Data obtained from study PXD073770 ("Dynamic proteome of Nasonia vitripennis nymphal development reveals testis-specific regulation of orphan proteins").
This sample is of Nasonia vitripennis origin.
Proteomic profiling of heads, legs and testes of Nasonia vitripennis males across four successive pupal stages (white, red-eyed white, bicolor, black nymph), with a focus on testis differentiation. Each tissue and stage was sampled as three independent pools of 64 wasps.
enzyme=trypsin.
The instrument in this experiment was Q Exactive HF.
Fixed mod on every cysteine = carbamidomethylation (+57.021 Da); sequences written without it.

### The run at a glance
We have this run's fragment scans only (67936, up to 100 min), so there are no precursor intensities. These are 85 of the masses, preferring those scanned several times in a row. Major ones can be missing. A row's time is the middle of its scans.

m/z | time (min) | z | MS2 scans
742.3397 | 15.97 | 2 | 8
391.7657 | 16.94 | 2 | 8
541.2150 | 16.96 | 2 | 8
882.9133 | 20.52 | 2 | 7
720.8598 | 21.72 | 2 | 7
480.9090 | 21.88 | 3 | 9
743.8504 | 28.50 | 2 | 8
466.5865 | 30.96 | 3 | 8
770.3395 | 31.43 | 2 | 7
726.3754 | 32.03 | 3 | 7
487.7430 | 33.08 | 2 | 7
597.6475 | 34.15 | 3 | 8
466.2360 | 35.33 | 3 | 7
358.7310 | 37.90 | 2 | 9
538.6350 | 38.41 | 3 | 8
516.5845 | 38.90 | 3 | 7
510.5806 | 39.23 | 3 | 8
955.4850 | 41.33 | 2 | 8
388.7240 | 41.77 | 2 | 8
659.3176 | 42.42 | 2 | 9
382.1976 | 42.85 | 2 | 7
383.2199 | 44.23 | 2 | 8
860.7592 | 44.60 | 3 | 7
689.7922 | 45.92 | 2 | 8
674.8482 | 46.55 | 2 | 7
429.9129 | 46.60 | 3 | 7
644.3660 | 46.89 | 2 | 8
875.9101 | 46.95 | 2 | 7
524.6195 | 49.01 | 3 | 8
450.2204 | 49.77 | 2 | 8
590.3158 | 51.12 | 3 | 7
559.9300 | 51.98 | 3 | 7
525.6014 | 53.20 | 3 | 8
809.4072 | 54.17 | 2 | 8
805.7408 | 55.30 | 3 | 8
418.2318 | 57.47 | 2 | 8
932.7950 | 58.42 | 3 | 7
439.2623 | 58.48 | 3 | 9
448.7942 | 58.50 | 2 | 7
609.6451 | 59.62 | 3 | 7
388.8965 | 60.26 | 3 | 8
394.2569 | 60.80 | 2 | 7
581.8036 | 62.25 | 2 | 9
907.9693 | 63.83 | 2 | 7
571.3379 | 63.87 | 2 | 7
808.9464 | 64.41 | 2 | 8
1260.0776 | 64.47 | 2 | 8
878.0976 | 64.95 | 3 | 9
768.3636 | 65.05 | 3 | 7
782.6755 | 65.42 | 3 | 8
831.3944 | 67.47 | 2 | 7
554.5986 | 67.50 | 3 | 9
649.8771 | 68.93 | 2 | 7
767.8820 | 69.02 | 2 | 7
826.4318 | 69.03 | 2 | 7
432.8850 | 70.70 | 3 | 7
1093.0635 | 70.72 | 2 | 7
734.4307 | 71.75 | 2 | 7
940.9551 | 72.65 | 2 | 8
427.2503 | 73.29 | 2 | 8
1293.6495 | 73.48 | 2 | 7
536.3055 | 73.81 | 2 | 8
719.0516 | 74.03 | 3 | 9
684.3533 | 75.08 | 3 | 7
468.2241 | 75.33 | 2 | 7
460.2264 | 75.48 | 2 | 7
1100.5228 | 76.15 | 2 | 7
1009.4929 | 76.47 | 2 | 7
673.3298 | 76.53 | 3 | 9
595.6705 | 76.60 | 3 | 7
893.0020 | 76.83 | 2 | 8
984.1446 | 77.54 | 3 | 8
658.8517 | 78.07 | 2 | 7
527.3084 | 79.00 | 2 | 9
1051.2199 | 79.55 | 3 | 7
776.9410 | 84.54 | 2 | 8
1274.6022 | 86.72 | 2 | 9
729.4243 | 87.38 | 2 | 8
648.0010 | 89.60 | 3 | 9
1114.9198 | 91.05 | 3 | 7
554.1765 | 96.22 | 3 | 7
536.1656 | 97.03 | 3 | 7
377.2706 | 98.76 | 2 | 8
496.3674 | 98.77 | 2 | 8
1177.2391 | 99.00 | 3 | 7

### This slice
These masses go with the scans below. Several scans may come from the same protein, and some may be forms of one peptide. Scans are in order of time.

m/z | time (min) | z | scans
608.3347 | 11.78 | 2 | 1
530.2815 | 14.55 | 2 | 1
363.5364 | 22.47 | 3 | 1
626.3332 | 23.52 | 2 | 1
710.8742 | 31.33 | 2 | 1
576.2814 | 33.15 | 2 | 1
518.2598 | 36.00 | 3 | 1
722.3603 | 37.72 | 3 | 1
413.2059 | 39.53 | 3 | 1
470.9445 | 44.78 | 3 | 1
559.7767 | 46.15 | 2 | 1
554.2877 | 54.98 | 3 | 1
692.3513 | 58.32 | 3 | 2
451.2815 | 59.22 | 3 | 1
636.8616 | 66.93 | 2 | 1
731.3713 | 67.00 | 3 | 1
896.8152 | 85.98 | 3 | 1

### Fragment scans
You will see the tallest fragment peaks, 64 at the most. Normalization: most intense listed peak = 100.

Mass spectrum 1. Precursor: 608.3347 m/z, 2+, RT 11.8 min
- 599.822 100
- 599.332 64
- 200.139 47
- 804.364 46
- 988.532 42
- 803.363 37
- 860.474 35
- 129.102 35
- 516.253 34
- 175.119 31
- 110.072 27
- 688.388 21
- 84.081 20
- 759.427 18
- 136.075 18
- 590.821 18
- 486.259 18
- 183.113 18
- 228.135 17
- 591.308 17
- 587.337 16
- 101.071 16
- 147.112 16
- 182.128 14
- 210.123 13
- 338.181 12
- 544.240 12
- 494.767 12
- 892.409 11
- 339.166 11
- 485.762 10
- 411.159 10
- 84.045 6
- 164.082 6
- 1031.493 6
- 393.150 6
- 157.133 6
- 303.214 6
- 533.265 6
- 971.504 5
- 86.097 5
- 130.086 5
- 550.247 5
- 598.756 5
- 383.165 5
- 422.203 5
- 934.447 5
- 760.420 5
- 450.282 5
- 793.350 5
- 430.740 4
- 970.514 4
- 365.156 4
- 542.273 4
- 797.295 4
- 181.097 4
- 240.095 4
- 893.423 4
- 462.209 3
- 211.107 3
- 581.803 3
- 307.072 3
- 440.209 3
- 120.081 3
Peak annotations: 84.045 imm. Q-NH3, 84.081 imm. K-NH3, 101.071 a1, 110.072 imm. H, 120.081 imm. F, 175.119 y1, 200.139 a2, 210.123 b2-H2O, 211.107 b2-NH3, 228.135 b2, 303.214 y2, 338.181 b3-H2O, 339.166 b3-NH3, 430.740 y7²⁺, 440.209 b4-NH3, 450.282 y3, 485.762 y8-H2O²⁺, 486.259 y8-NH3²⁺, 494.767 y8²⁺, 587.337 y4, 599.332 precursor-H2O²⁺, 599.822 precursor-NH3²⁺, 688.388 y5, 759.427 y6, 860.474 y7, 970.514 y8-H2O, 971.504 y8-NH3, 988.532 y8
Candidates:
1. QVQTATHFKR: near certain
From: vesicle-fusing ATPase (100118923, A0A7M7H6P5)

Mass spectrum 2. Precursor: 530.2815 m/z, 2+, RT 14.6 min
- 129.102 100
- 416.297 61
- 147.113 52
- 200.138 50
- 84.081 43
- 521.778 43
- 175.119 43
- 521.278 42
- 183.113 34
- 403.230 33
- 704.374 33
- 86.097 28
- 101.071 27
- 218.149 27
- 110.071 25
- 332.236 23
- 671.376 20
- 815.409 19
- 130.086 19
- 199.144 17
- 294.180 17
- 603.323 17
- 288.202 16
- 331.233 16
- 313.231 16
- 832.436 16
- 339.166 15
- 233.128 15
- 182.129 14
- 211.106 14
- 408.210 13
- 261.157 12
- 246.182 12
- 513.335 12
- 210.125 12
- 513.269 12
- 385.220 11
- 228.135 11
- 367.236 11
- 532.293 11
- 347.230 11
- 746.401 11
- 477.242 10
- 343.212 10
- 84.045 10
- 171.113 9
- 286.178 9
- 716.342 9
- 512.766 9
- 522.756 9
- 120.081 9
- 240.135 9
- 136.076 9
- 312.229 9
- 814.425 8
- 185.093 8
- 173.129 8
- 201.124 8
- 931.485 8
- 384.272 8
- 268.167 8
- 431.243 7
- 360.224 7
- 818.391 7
Relative to scan 1, the neutral mass is about 156.11 Da lighter. The peaks in common include that scan's b2. Moved by the same mass: that scan's y2 to 147.113 (y1 here), y3 to 294.180 (y2 here), y5 to 532.293 (y4 here), y6 to 603.323 (y5 here), y7 to 704.374 (y6 here).
Peak annotations: 84.045 imm. Q-NH3, 84.081 imm. K-NH3, 101.071 a1, 110.071 imm. H, 120.081 imm. F, 129.102 y1-H2O, 130.086 y1-NH3, 147.113 y1, 200.138 a2, 210.125 b2-H2O, 211.106 b2-NH3, 228.135 b2, 294.180 y2, 339.166 b3-NH3, 408.210 y7-NH3²⁺, 431.243 y3, 521.278 precursor-H2O²⁺, 521.778 precursor-NH3²⁺, 532.293 y4, 603.323 y5, 704.374 y6, 814.425 y7-H2O, 815.409 y7-NH3, 832.436 y7, 931.485 y8
Candidates:
1. QVQTATHFK: near certain
From: vesicle-fusing ATPase (100118923, A0A7M7H6P5)

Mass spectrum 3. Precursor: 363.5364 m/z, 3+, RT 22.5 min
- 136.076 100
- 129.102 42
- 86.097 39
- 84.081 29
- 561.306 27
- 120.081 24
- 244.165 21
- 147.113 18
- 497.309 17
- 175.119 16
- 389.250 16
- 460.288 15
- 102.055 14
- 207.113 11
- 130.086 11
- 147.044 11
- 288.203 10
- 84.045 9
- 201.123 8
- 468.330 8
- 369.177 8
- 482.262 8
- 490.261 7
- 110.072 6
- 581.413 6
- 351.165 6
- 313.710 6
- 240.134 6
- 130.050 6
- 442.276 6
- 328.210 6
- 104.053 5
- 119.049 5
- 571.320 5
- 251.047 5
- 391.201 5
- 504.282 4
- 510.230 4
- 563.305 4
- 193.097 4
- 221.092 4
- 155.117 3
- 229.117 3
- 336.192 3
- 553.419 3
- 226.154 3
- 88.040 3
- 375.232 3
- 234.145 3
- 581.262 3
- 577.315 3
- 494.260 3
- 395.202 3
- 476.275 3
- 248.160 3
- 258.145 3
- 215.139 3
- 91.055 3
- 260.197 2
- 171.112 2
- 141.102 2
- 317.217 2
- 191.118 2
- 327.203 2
Peak annotations: 84.045 imm. E-H2O, 84.081 imm. K-NH3, 86.097 imm. L/I, 102.055 a1, 175.119 y1, 240.134 b2-H2O, 258.145 b2, 288.203 y2, 369.177 b3-H2O, 389.250 y3, 442.276 y4-H2O, 460.288 y4, 482.262 b4-H2O, 571.320 y5-H2O
Candidates:
1. EKELEATIR: near certain
From: Band 7 domain-containing protein (100122585, A0A7M7IVR6)

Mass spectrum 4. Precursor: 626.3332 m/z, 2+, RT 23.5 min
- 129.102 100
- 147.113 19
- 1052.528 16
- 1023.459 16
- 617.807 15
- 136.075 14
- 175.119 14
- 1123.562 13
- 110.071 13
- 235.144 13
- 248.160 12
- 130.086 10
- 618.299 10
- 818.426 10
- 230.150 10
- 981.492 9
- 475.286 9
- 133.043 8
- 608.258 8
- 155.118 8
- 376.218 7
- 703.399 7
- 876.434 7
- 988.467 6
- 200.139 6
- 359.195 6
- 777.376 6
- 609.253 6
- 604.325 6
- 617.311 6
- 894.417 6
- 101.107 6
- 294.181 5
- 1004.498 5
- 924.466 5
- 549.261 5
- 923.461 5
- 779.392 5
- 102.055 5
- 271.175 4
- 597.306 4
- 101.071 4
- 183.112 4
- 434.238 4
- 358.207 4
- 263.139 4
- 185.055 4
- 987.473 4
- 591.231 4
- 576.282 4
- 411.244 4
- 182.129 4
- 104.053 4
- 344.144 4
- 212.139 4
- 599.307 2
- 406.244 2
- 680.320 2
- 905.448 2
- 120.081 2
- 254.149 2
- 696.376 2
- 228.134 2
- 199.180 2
Peak annotations: 101.071 imm. Q, 101.107 a1, 102.055 imm. E, 129.102 y1-H2O, 130.086 y1-NH3, 136.075 imm. Y, 147.113 y1, 182.129 b2-H2O, 183.112 b2-NH3, 200.139 b2, 228.134 int(VQ), 230.150 y2-H2O, 248.160 y2, 254.149 b3-NH3, 271.175 b3, 344.144 int(DVE), 358.207 y3-H2O, 359.195 y3-NH3, 376.218 y3, 406.244 a4, 434.238 b4, 475.286 y4, 549.261 b5, 604.325 y5, 703.399 y6, 777.376 b7, 818.426 y7, 876.434 b8, 981.492 y8, 987.473 b9-NH3, 1004.498 b9, 1052.528 y9, 1123.562 y10
Candidates:
1. KAAYDVEVQTK: near certain
From: Band 7 domain-containing protein (100122585, A0A7M7IVR6)
Apparently also in the isolation window: TKEDVEQEFK, charge 2, m/z 626.81; its peaks: 294.181 y2, 680.320 y5, 779.392 y6, 894.417 y7, 1023.459 y8

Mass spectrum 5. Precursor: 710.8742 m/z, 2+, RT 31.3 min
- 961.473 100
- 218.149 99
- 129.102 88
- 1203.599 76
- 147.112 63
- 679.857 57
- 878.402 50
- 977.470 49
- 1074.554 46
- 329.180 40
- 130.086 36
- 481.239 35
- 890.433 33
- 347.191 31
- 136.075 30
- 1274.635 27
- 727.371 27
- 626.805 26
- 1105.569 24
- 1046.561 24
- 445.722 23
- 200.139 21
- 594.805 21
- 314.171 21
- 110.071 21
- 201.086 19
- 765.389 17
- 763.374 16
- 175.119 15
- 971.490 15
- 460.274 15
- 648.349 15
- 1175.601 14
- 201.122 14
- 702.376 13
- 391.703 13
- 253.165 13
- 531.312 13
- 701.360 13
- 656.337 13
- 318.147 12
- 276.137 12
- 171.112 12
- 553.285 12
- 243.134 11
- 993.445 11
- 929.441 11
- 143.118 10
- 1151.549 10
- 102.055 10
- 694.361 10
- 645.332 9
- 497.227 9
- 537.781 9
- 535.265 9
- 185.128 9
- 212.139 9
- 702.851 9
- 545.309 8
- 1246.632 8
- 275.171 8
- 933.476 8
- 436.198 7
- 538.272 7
Peak annotations: 102.055 imm. E, 129.102 y1-H2O, 130.086 y1-NH3, 136.075 imm. Y, 147.112 y1, 185.128 int(AI), 200.139 y2-H2O, 201.086 int(EA), 201.122 y2-NH3, 218.149 y2, 243.134 int(IE), 253.165 b2-NH3, 314.171 int(AIE), 329.180 y3-H2O, 347.191 y3, 445.722 b8²⁺, 460.274 y4, 481.239 b9²⁺, 531.312 y5, 537.781 b10²⁺, 645.332 y12-H2O²⁺, 656.337 b6, 727.371 b7, 890.433 b8, 933.476 a9, 961.473 b9, 1046.561 a10, 1074.554 b10, 1151.549 y11, 1175.601 a11, 1203.599 b11, 1246.632 a12, 1274.635 b12
Candidates:
1. IRGEAEAYAIEAK: near certain
From: Band 7 domain-containing protein (100122585, A0A7M7IVR6)
Apparently also in the isolation window: AVM[Oxidation]KVDDIVCTR, charge 2, m/z 711.86; its peaks: 171.112 b2, 175.119 y1, 318.147 b3, 436.198 y3, 535.265 y4, 545.309 b5, 648.349 y5, 763.374 y6, 878.402 y7, 977.470 y8, 1105.569 y9

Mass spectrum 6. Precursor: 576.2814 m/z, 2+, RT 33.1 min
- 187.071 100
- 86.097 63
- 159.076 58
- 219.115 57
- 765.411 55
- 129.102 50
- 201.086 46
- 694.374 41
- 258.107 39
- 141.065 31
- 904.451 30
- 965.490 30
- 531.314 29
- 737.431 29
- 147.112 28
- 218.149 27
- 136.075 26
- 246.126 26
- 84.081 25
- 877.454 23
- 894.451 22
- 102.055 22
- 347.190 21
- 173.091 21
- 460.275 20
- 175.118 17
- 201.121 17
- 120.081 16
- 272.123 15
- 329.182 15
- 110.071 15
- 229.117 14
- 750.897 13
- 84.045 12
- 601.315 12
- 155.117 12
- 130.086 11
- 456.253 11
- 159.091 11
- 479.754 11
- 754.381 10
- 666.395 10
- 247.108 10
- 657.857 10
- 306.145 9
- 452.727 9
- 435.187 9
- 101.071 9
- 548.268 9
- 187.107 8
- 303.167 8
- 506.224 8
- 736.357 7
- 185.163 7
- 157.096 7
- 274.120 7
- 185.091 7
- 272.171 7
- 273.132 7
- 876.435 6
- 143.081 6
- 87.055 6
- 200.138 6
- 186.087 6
Against scan 5, the neutral mass is about 269.19 Da lighter. The peaks in common include that scan's y1, y2, y3, y4 and y5.
Peak annotations: 84.045 imm. E-H2O, 84.081 imm. K-NH3, 86.097 imm. L/I, 102.055 imm. E, 129.102 y1-H2O, 130.086 y1-NH3, 136.075 imm. Y, 147.112 y1, 159.076 a2, 173.091 int(EA-CO), 187.071 b2, 200.138 y2-H2O, 201.086 int(EA), 201.121 y2-NH3, 218.149 y2, 258.107 b3, 272.123 int(AEA), 306.145 int(AYA), 329.182 y3-H2O, 347.190 y3, 435.187 int(AEAY), 460.275 y4, 531.314 y5, 694.374 y6, 765.411 y7, 876.435 y8-H2O, 894.451 y8, 965.490 y9
Candidates:
1. GEAEAYAIEAK: near certain
From: Band 7 domain-containing protein (100122585, A0A7M7IVR6)

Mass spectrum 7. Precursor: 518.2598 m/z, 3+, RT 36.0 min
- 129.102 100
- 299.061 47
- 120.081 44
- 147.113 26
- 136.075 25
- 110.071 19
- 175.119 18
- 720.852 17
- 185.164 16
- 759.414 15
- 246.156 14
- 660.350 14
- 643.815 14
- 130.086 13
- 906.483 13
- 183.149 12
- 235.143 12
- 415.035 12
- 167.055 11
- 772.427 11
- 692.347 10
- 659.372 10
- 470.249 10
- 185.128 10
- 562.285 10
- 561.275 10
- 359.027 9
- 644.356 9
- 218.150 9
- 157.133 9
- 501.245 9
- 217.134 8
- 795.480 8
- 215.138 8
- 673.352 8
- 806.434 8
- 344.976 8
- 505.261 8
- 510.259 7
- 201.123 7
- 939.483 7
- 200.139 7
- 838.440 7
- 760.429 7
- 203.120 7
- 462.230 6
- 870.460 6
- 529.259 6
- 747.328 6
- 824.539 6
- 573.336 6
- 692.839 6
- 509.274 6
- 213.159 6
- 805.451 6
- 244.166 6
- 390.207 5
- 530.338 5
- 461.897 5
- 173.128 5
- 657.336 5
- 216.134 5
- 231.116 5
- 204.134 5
Peak annotations: 120.081 imm. F, 129.102 y1-H2O, 130.086 y1-NH3, 147.113 y1, 200.139 b2, 201.123 y2-NH3, 218.150 y2, 529.259 b5, 530.338 y5, 659.372 y6, 747.328 b7, 806.434 y7
Candidates:
1. KAEAEM[Oxidation]AFELQAAK: near certain
From: Band 7 domain-containing protein (100122585, A0A7M7IVR6)
Apparently also in the isolation window: KFVVGGNWK, charge 2, m/z 517.79; its peaks: 561.275 y5, 660.350 y6, 759.414 y7, 906.483 y8

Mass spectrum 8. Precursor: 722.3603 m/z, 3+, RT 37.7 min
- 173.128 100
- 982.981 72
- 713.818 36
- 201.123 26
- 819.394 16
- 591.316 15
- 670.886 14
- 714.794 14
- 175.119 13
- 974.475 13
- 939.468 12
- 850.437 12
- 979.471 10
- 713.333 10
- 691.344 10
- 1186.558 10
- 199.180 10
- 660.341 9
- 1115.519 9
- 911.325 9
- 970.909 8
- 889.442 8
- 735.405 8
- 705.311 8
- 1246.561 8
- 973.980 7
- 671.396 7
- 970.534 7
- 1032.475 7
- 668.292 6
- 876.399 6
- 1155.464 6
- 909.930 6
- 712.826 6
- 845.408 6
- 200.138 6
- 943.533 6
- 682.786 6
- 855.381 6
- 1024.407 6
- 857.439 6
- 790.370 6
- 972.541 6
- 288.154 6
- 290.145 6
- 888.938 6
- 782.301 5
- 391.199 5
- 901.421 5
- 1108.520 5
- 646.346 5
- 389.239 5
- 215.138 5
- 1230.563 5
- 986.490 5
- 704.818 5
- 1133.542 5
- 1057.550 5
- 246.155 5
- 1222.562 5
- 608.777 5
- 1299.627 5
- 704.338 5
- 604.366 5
Peak annotations: 173.128 a2, 201.123 b2, 288.154 b3, 389.239 y3, 604.366 y5, 646.346 b6, 735.405 y6, 850.437 y7, 888.938 b16²⁺, 889.442 b16²⁺ 13C, 939.468 y16²⁺, 943.533 b9, 973.980 y17-H2O²⁺, 974.475 y17-NH3²⁺, 979.471 y8, 982.981 y17²⁺, 1057.550 b10, 1108.520 y9, 1222.562 y10
Candidates:
1. SLSTTRPTVNEEDMSKLEK: near certain
From: vesicle-fusing ATPase (100118923, A0A7M7H6P5)

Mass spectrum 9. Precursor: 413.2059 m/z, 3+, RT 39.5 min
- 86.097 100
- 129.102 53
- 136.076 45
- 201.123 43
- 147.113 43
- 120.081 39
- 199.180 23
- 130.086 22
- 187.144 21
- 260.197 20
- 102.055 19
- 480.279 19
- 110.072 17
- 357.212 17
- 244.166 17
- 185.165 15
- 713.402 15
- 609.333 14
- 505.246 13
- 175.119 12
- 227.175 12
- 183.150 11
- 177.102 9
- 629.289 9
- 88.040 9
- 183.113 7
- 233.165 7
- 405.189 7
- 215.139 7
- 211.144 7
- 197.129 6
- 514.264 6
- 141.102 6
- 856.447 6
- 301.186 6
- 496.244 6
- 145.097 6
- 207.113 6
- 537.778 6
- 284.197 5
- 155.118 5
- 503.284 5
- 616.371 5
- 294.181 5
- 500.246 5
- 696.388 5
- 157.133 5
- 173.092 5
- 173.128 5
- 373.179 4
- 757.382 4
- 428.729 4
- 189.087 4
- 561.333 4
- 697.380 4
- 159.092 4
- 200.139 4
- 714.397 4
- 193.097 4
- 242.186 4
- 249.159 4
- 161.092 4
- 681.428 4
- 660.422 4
Peak annotations: 86.097 imm. L/I, 88.040 a1, 102.055 imm. E, 129.102 y1-H2O, 130.086 y1-NH3, 136.076 imm. Y, 147.113 y1, 201.123 a2, 242.186 y2-H2O, 260.197 y2, 480.279 y4, 496.244 y8-H2O²⁺, 500.246 b4, 505.246 y8²⁺, 514.264 int(IRDE), 629.289 b5
Candidates:
1. DIRDEEGYLK: near certain
From: Band 7 domain-containing protein (100122585, A0A7M7IVR6)

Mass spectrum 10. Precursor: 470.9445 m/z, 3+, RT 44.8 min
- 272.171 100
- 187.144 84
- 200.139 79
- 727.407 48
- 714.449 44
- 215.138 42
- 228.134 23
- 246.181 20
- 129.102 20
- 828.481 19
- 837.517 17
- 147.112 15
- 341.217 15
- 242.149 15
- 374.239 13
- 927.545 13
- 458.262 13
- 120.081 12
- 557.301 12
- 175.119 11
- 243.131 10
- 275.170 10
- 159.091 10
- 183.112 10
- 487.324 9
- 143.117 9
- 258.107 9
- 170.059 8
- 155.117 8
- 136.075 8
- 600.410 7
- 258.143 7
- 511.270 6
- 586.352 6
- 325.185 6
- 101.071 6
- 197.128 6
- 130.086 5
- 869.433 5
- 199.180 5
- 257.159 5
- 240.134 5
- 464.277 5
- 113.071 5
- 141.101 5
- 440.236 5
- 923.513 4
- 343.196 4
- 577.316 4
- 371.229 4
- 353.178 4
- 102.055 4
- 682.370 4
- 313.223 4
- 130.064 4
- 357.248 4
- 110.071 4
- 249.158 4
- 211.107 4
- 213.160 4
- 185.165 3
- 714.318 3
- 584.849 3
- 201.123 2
Peak annotations: 102.055 imm. E, 129.102 y1-H2O, 130.086 y1-NH3, 147.112 y1, 215.138 a2, 243.131 b2, 246.181 y2, 343.196 y3-H2O, 353.178 b4-H2O, 371.229 y10³⁺, 458.262 y4, 464.277 y8²⁺, 584.849 y11²⁺, 586.352 y5, 828.481 y7, 927.545 y8
Candidates:
1. LEGAIVIEKPDVK: near certain
From: vesicle-fusing ATPase (100118923, A0A7M7H6P5)
Apparently also in the isolation window: NINLIVQK, charge 2, m/z 471.29; its peaks: 228.134 b2, 275.170 y2, 374.239 y3, 487.324 y4, 600.410 y5, 714.449 y6

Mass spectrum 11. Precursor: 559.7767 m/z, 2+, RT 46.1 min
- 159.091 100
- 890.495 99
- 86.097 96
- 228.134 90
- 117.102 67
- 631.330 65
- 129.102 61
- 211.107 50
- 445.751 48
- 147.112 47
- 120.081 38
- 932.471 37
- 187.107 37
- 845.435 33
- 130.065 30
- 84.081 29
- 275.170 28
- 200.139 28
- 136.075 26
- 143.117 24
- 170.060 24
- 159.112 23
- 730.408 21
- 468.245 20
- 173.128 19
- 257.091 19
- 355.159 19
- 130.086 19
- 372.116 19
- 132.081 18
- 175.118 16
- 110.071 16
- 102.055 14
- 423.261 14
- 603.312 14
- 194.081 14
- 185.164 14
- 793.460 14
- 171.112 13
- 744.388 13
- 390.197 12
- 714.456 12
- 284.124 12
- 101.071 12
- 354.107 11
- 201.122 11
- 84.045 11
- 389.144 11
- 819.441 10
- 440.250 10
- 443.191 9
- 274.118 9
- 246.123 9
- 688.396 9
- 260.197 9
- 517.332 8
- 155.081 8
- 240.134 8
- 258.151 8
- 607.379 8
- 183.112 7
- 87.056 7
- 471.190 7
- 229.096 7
Peak annotations: 84.081 imm. K-NH3, 86.097 imm. L/I, 129.102 y1-H2O, 130.086 y1-NH3, 147.112 y1, 159.091 imm. W, 200.139 y2-H2O, 201.122 y2-NH3, 228.134 int(VAG), 246.123 a2, 274.118 b2, 275.170 y3, 389.144 b3, 390.197 y4, 730.408 y8, 845.435 y9, 932.471 y10
Candidates:
1. WSDVAGLDGAK: near certain
From: vesicle-fusing ATPase (100118923, A0A7M7H6P5)

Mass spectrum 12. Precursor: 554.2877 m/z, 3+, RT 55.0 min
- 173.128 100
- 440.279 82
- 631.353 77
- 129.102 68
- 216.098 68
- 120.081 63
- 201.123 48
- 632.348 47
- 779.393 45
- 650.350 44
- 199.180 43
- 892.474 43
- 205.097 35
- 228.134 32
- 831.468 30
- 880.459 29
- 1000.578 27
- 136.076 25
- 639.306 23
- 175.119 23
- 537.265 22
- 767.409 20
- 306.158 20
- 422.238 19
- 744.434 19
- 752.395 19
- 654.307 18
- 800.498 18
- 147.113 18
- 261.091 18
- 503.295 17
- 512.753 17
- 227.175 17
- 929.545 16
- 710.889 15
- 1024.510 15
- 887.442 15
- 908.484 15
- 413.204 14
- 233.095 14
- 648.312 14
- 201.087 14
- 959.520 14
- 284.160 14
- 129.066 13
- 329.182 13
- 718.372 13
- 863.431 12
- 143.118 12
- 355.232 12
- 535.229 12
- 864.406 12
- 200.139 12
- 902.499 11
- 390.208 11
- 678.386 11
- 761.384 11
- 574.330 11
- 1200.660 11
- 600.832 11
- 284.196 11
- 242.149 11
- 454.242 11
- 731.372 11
Peak annotations: 173.128 a2, 175.119 y1, 200.139 y3-NH3²⁺, 201.123 b2, 600.832 y11²⁺, 800.498 y7, 929.545 y8, 1000.578 y9, 1200.660 y11
Candidates:
1. TVMEAEAEAEAIKIR: very likely
From: Band 7 domain-containing protein (100122585, A0A7M7IVR6)
Apparently also in the isolation window: TNLEIDGFAK, charge 2, m/z 554.29; its peaks: 147.113 y1, 216.098 b2, 329.182 b3, 422.238 y4, 537.265 y5, 650.350 y6, 779.393 y7, 892.474 y8

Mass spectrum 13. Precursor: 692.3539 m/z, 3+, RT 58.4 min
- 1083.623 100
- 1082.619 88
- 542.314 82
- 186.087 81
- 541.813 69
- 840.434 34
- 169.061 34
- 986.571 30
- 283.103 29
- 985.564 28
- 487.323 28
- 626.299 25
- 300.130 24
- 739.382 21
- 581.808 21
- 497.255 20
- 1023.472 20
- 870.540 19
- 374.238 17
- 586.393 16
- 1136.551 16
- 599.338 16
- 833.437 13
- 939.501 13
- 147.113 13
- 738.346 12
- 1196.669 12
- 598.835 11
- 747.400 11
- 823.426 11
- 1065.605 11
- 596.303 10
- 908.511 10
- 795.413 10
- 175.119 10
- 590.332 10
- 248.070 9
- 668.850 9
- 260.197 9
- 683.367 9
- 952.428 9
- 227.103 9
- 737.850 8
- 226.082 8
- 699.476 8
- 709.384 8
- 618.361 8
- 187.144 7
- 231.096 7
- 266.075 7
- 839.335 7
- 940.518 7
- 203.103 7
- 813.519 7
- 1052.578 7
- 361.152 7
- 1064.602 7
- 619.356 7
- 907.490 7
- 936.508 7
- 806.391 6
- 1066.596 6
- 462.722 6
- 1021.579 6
Peak annotations: 175.119 y1, 203.103 a2, 231.096 b2, 497.255 y4, 626.299 y5, 668.850 b12²⁺, 739.382 y6, 840.434 y7, 939.501 y8, 952.428 b8, 1023.472 b9, 1052.578 y9, 1136.551 b10
Candidates:
1. TEDEIHNIALVTLEGHQR: near certain
From: Band 7 domain-containing protein (100122585, A0A7M7IVR6)

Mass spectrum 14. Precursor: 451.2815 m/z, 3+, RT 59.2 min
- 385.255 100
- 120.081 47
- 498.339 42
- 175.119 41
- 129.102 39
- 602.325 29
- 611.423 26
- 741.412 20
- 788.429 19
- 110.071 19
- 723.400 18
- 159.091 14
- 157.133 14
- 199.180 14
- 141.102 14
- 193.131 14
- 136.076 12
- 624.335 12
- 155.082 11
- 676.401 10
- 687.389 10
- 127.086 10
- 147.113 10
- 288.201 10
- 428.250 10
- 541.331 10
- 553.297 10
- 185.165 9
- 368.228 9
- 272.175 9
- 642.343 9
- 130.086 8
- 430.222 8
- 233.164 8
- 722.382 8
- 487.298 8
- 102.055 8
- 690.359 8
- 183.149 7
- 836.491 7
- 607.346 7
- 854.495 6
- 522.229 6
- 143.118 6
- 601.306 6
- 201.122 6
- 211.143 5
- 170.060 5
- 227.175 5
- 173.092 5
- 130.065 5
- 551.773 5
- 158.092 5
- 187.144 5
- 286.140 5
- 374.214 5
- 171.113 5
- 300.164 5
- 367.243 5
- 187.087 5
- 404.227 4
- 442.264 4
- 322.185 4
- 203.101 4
Peak annotations: 102.055 a1, 143.118 int(AV-CO), 158.092 y1-NH3, 171.113 int(AV), 173.092 a2, 175.119 y1, 183.149 int(LP-CO), 193.131 y3²⁺, 199.180 int(IL-CO), 211.143 int(LP), 227.175 int(IL), 288.201 y2, 367.243 y3-H2O, 368.228 y3-NH3, 385.255 y3, 428.250 int(KEAV), 442.264 b4, 498.339 y4, 553.297 b5-H2O, 611.423 y5, 624.335 b6-H2O, 642.343 b6, 723.400 b7-H2O, 741.412 b7, 836.491 b8-H2O, 854.495 b8
Candidates:
1. EALKEAVILPLR: near certain
From: vesicle-fusing ATPase (100118923, A0A7M7H6P5)

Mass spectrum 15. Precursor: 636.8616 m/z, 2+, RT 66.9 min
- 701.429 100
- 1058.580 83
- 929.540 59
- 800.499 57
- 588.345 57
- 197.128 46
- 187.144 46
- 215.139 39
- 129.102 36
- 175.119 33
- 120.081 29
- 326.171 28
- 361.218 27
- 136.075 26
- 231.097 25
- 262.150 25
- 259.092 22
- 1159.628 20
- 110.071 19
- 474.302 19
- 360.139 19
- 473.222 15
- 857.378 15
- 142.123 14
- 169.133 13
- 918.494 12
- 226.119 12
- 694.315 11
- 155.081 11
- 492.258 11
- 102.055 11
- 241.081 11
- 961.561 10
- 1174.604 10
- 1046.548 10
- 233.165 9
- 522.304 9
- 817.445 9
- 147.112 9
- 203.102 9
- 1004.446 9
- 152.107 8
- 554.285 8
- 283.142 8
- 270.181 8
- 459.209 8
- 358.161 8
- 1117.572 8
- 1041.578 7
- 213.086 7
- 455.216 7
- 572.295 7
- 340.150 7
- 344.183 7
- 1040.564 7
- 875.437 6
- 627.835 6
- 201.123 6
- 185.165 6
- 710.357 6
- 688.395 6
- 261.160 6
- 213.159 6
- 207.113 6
Peak annotations: 102.055 imm. E, 175.119 y1, 185.165 int(VL-CO), 187.144 a2, 197.128 b2-H2O, 203.102 int(TE-CO), 213.086 int(TE-H2O), 213.159 int(VL), 215.139 b2, 231.097 int(TE), 241.081 int(EE-H2O), 259.092 int(EE), 262.150 y2, 326.171 b3-H2O, 340.150 int(EEV-H2O), 344.183 b3, 358.161 int(EEV), 360.139 int(TEE), 361.218 y3, 455.216 b4-H2O, 459.209 int(TEEV), 473.222 b4, 474.302 y4, 554.285 b5-H2O, 572.295 b5, 588.345 y5, 701.429 y6, 800.499 y7, 929.540 y8, 1040.564 y9-H2O, 1058.580 y9, 1159.628 y10
Candidates:
1. LTEEVLNIVSR: near certain
From: Band 7 domain-containing protein (100122585, A0A7M7IVR6)

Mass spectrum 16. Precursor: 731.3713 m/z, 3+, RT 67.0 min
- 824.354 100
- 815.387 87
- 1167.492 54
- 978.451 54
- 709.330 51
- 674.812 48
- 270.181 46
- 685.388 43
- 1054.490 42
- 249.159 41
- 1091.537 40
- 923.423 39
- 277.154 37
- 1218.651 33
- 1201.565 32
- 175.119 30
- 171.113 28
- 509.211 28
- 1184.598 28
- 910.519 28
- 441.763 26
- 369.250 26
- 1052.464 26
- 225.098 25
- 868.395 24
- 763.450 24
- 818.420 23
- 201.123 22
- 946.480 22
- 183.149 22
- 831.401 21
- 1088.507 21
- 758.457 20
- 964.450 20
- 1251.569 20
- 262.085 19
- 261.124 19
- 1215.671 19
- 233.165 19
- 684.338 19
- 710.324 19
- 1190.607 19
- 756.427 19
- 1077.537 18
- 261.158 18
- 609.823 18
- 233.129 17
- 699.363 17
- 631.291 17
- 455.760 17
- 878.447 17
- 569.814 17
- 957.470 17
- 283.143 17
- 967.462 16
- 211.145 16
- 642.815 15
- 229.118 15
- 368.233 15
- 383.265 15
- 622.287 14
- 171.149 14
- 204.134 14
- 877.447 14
Peak annotations: 175.119 y1, 225.098 b2, 455.760 b8²⁺, 509.211 y4, 569.814 b10²⁺, 709.330 y6, 763.450 b7, 824.354 y7, 910.519 b8, 923.423 y8, 1052.464 y9, 1167.492 y10
Candidates:
1. SHKPSIIFIDEVDSLCSSR via the M+2 peak: near certain
From: vesicle-fusing ATPase (100118923, A0A7M7H6P5)

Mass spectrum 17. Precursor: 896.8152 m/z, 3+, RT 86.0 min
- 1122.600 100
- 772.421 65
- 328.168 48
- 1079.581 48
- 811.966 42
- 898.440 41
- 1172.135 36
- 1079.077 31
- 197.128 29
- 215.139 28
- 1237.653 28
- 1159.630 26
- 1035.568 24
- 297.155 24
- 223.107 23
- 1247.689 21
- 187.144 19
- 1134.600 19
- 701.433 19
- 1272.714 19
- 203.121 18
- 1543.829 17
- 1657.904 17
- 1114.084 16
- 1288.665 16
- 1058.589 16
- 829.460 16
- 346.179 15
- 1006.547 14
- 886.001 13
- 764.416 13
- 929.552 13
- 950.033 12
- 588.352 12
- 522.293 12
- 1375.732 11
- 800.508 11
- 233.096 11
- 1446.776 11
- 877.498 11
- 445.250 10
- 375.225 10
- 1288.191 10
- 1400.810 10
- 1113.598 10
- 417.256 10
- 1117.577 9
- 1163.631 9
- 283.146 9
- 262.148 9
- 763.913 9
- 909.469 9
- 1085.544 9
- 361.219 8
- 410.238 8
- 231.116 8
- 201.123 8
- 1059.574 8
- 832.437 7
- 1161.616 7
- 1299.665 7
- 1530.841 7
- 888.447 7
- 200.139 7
Against scan 15, the neutral mass is about 1415.72 Da heavier. Recurring here: scan 15's y2, y3, y5, y6, y7, y8, y9 and y10.
Peak annotations: 187.144 a2, 197.128 b2-H2O, 203.121 int(MV-CO), 215.139 b2, 231.116 int(MV), 233.096 int(TM), 262.148 y2, 328.168 b3-H2O, 346.179 b3, 361.219 y3, 417.256 a4, 445.250 b4, 588.352 y5, 701.433 y6, 800.508 y7, 829.460 y15²⁺, 877.498 y16-NH3²⁺, 886.001 y16²⁺, 929.552 y8, 950.033 y18²⁺, 1035.568 y20²⁺, 1058.589 y9, 1079.077 y21²⁺, 1079.581 y21²⁺ 13C, 1113.598 y22-H2O²⁺, 1114.084 y22-NH3²⁺, 1122.600 y22²⁺, 1159.630 y10, 1163.631 y23-NH3²⁺, 1172.135 y23²⁺, 1237.653 y24²⁺, 1272.714 y11, 1288.191 y25²⁺, 1400.810 y12, 1657.904 y15
Candidates:
1. ITMVSSGNGAIGAEKLTEEVLNIVSR: near certain
From: Band 7 domain-containing protein (100122585, A0A7M7IVR6)

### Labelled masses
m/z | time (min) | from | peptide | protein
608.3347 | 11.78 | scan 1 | QVQTATHFKR | vesicle-fusing ATPase (A0A7M7H6P5)
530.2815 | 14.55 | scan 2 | QVQTATHFK | vesicle-fusing ATPase (A0A7M7H6P5)
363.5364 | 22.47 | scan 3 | EKELEATIR | Band 7 domain-containing protein (A0A7M7IVR6)
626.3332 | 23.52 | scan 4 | KAAYDVEVQTK | Band 7 domain-containing protein (A0A7M7IVR6)
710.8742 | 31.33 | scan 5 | IRGEAEAYAIEAK | Band 7 domain-containing protein (A0A7M7IVR6)
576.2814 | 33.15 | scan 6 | GEAEAYAIEAK | Band 7 domain-containing protein (A0A7M7IVR6)
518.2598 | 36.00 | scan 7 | KAEAEM[Oxidation]AFELQAAK | Band 7 domain-containing protein (A0A7M7IVR6)
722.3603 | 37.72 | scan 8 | SLSTTRPTVNEEDMSKLEK | vesicle-fusing ATPase (A0A7M7H6P5)
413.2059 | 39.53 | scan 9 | DIRDEEGYLK | Band 7 domain-containing protein (A0A7M7IVR6)
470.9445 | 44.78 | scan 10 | LEGAIVIEKPDVK | vesicle-fusing ATPase (A0A7M7H6P5)
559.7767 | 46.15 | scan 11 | WSDVAGLDGAK | vesicle-fusing ATPase (A0A7M7H6P5)
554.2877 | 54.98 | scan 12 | TVMEAEAEAEAIKIR | Band 7 domain-containing protein (A0A7M7IVR6)
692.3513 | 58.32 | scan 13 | TEDEIHNIALVTLEGHQR | Band 7 domain-containing protein (A0A7M7IVR6)
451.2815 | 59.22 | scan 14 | EALKEAVILPLR | vesicle-fusing ATPase (A0A7M7H6P5)
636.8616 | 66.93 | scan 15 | LTEEVLNIVSR | Band 7 domain-containing protein (A0A7M7IVR6)
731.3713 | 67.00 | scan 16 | SHKPSIIFIDEVDSLCSSR via the M+2 peak | vesicle-fusing ATPase (A0A7M7H6P5)
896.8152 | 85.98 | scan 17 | ITMVSSGNGAIGAEKLTEEVLNIVSR | Band 7 domain-containing protein (A0A7M7IVR6)

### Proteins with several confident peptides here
- Scans 1, 2, 8, 10, 11, 14 and 16: 7 peptides of vesicle-fusing ATPase (100118923, A0A7M7H6P5). These scans cover residues 117-152, 222-240, 352-361 and 414-432 of its 441 residues.
- Scans 3, 4, 5, 6, 7, 9, 12, 13, 15 and 17: 10 peptides of Band 7 domain-containing protein (100122585, A0A7M7IVR6). These scans cover residues 170-187, 231-240, 298-322, 354-362, 383-408 and 456-481 of its 704 residues.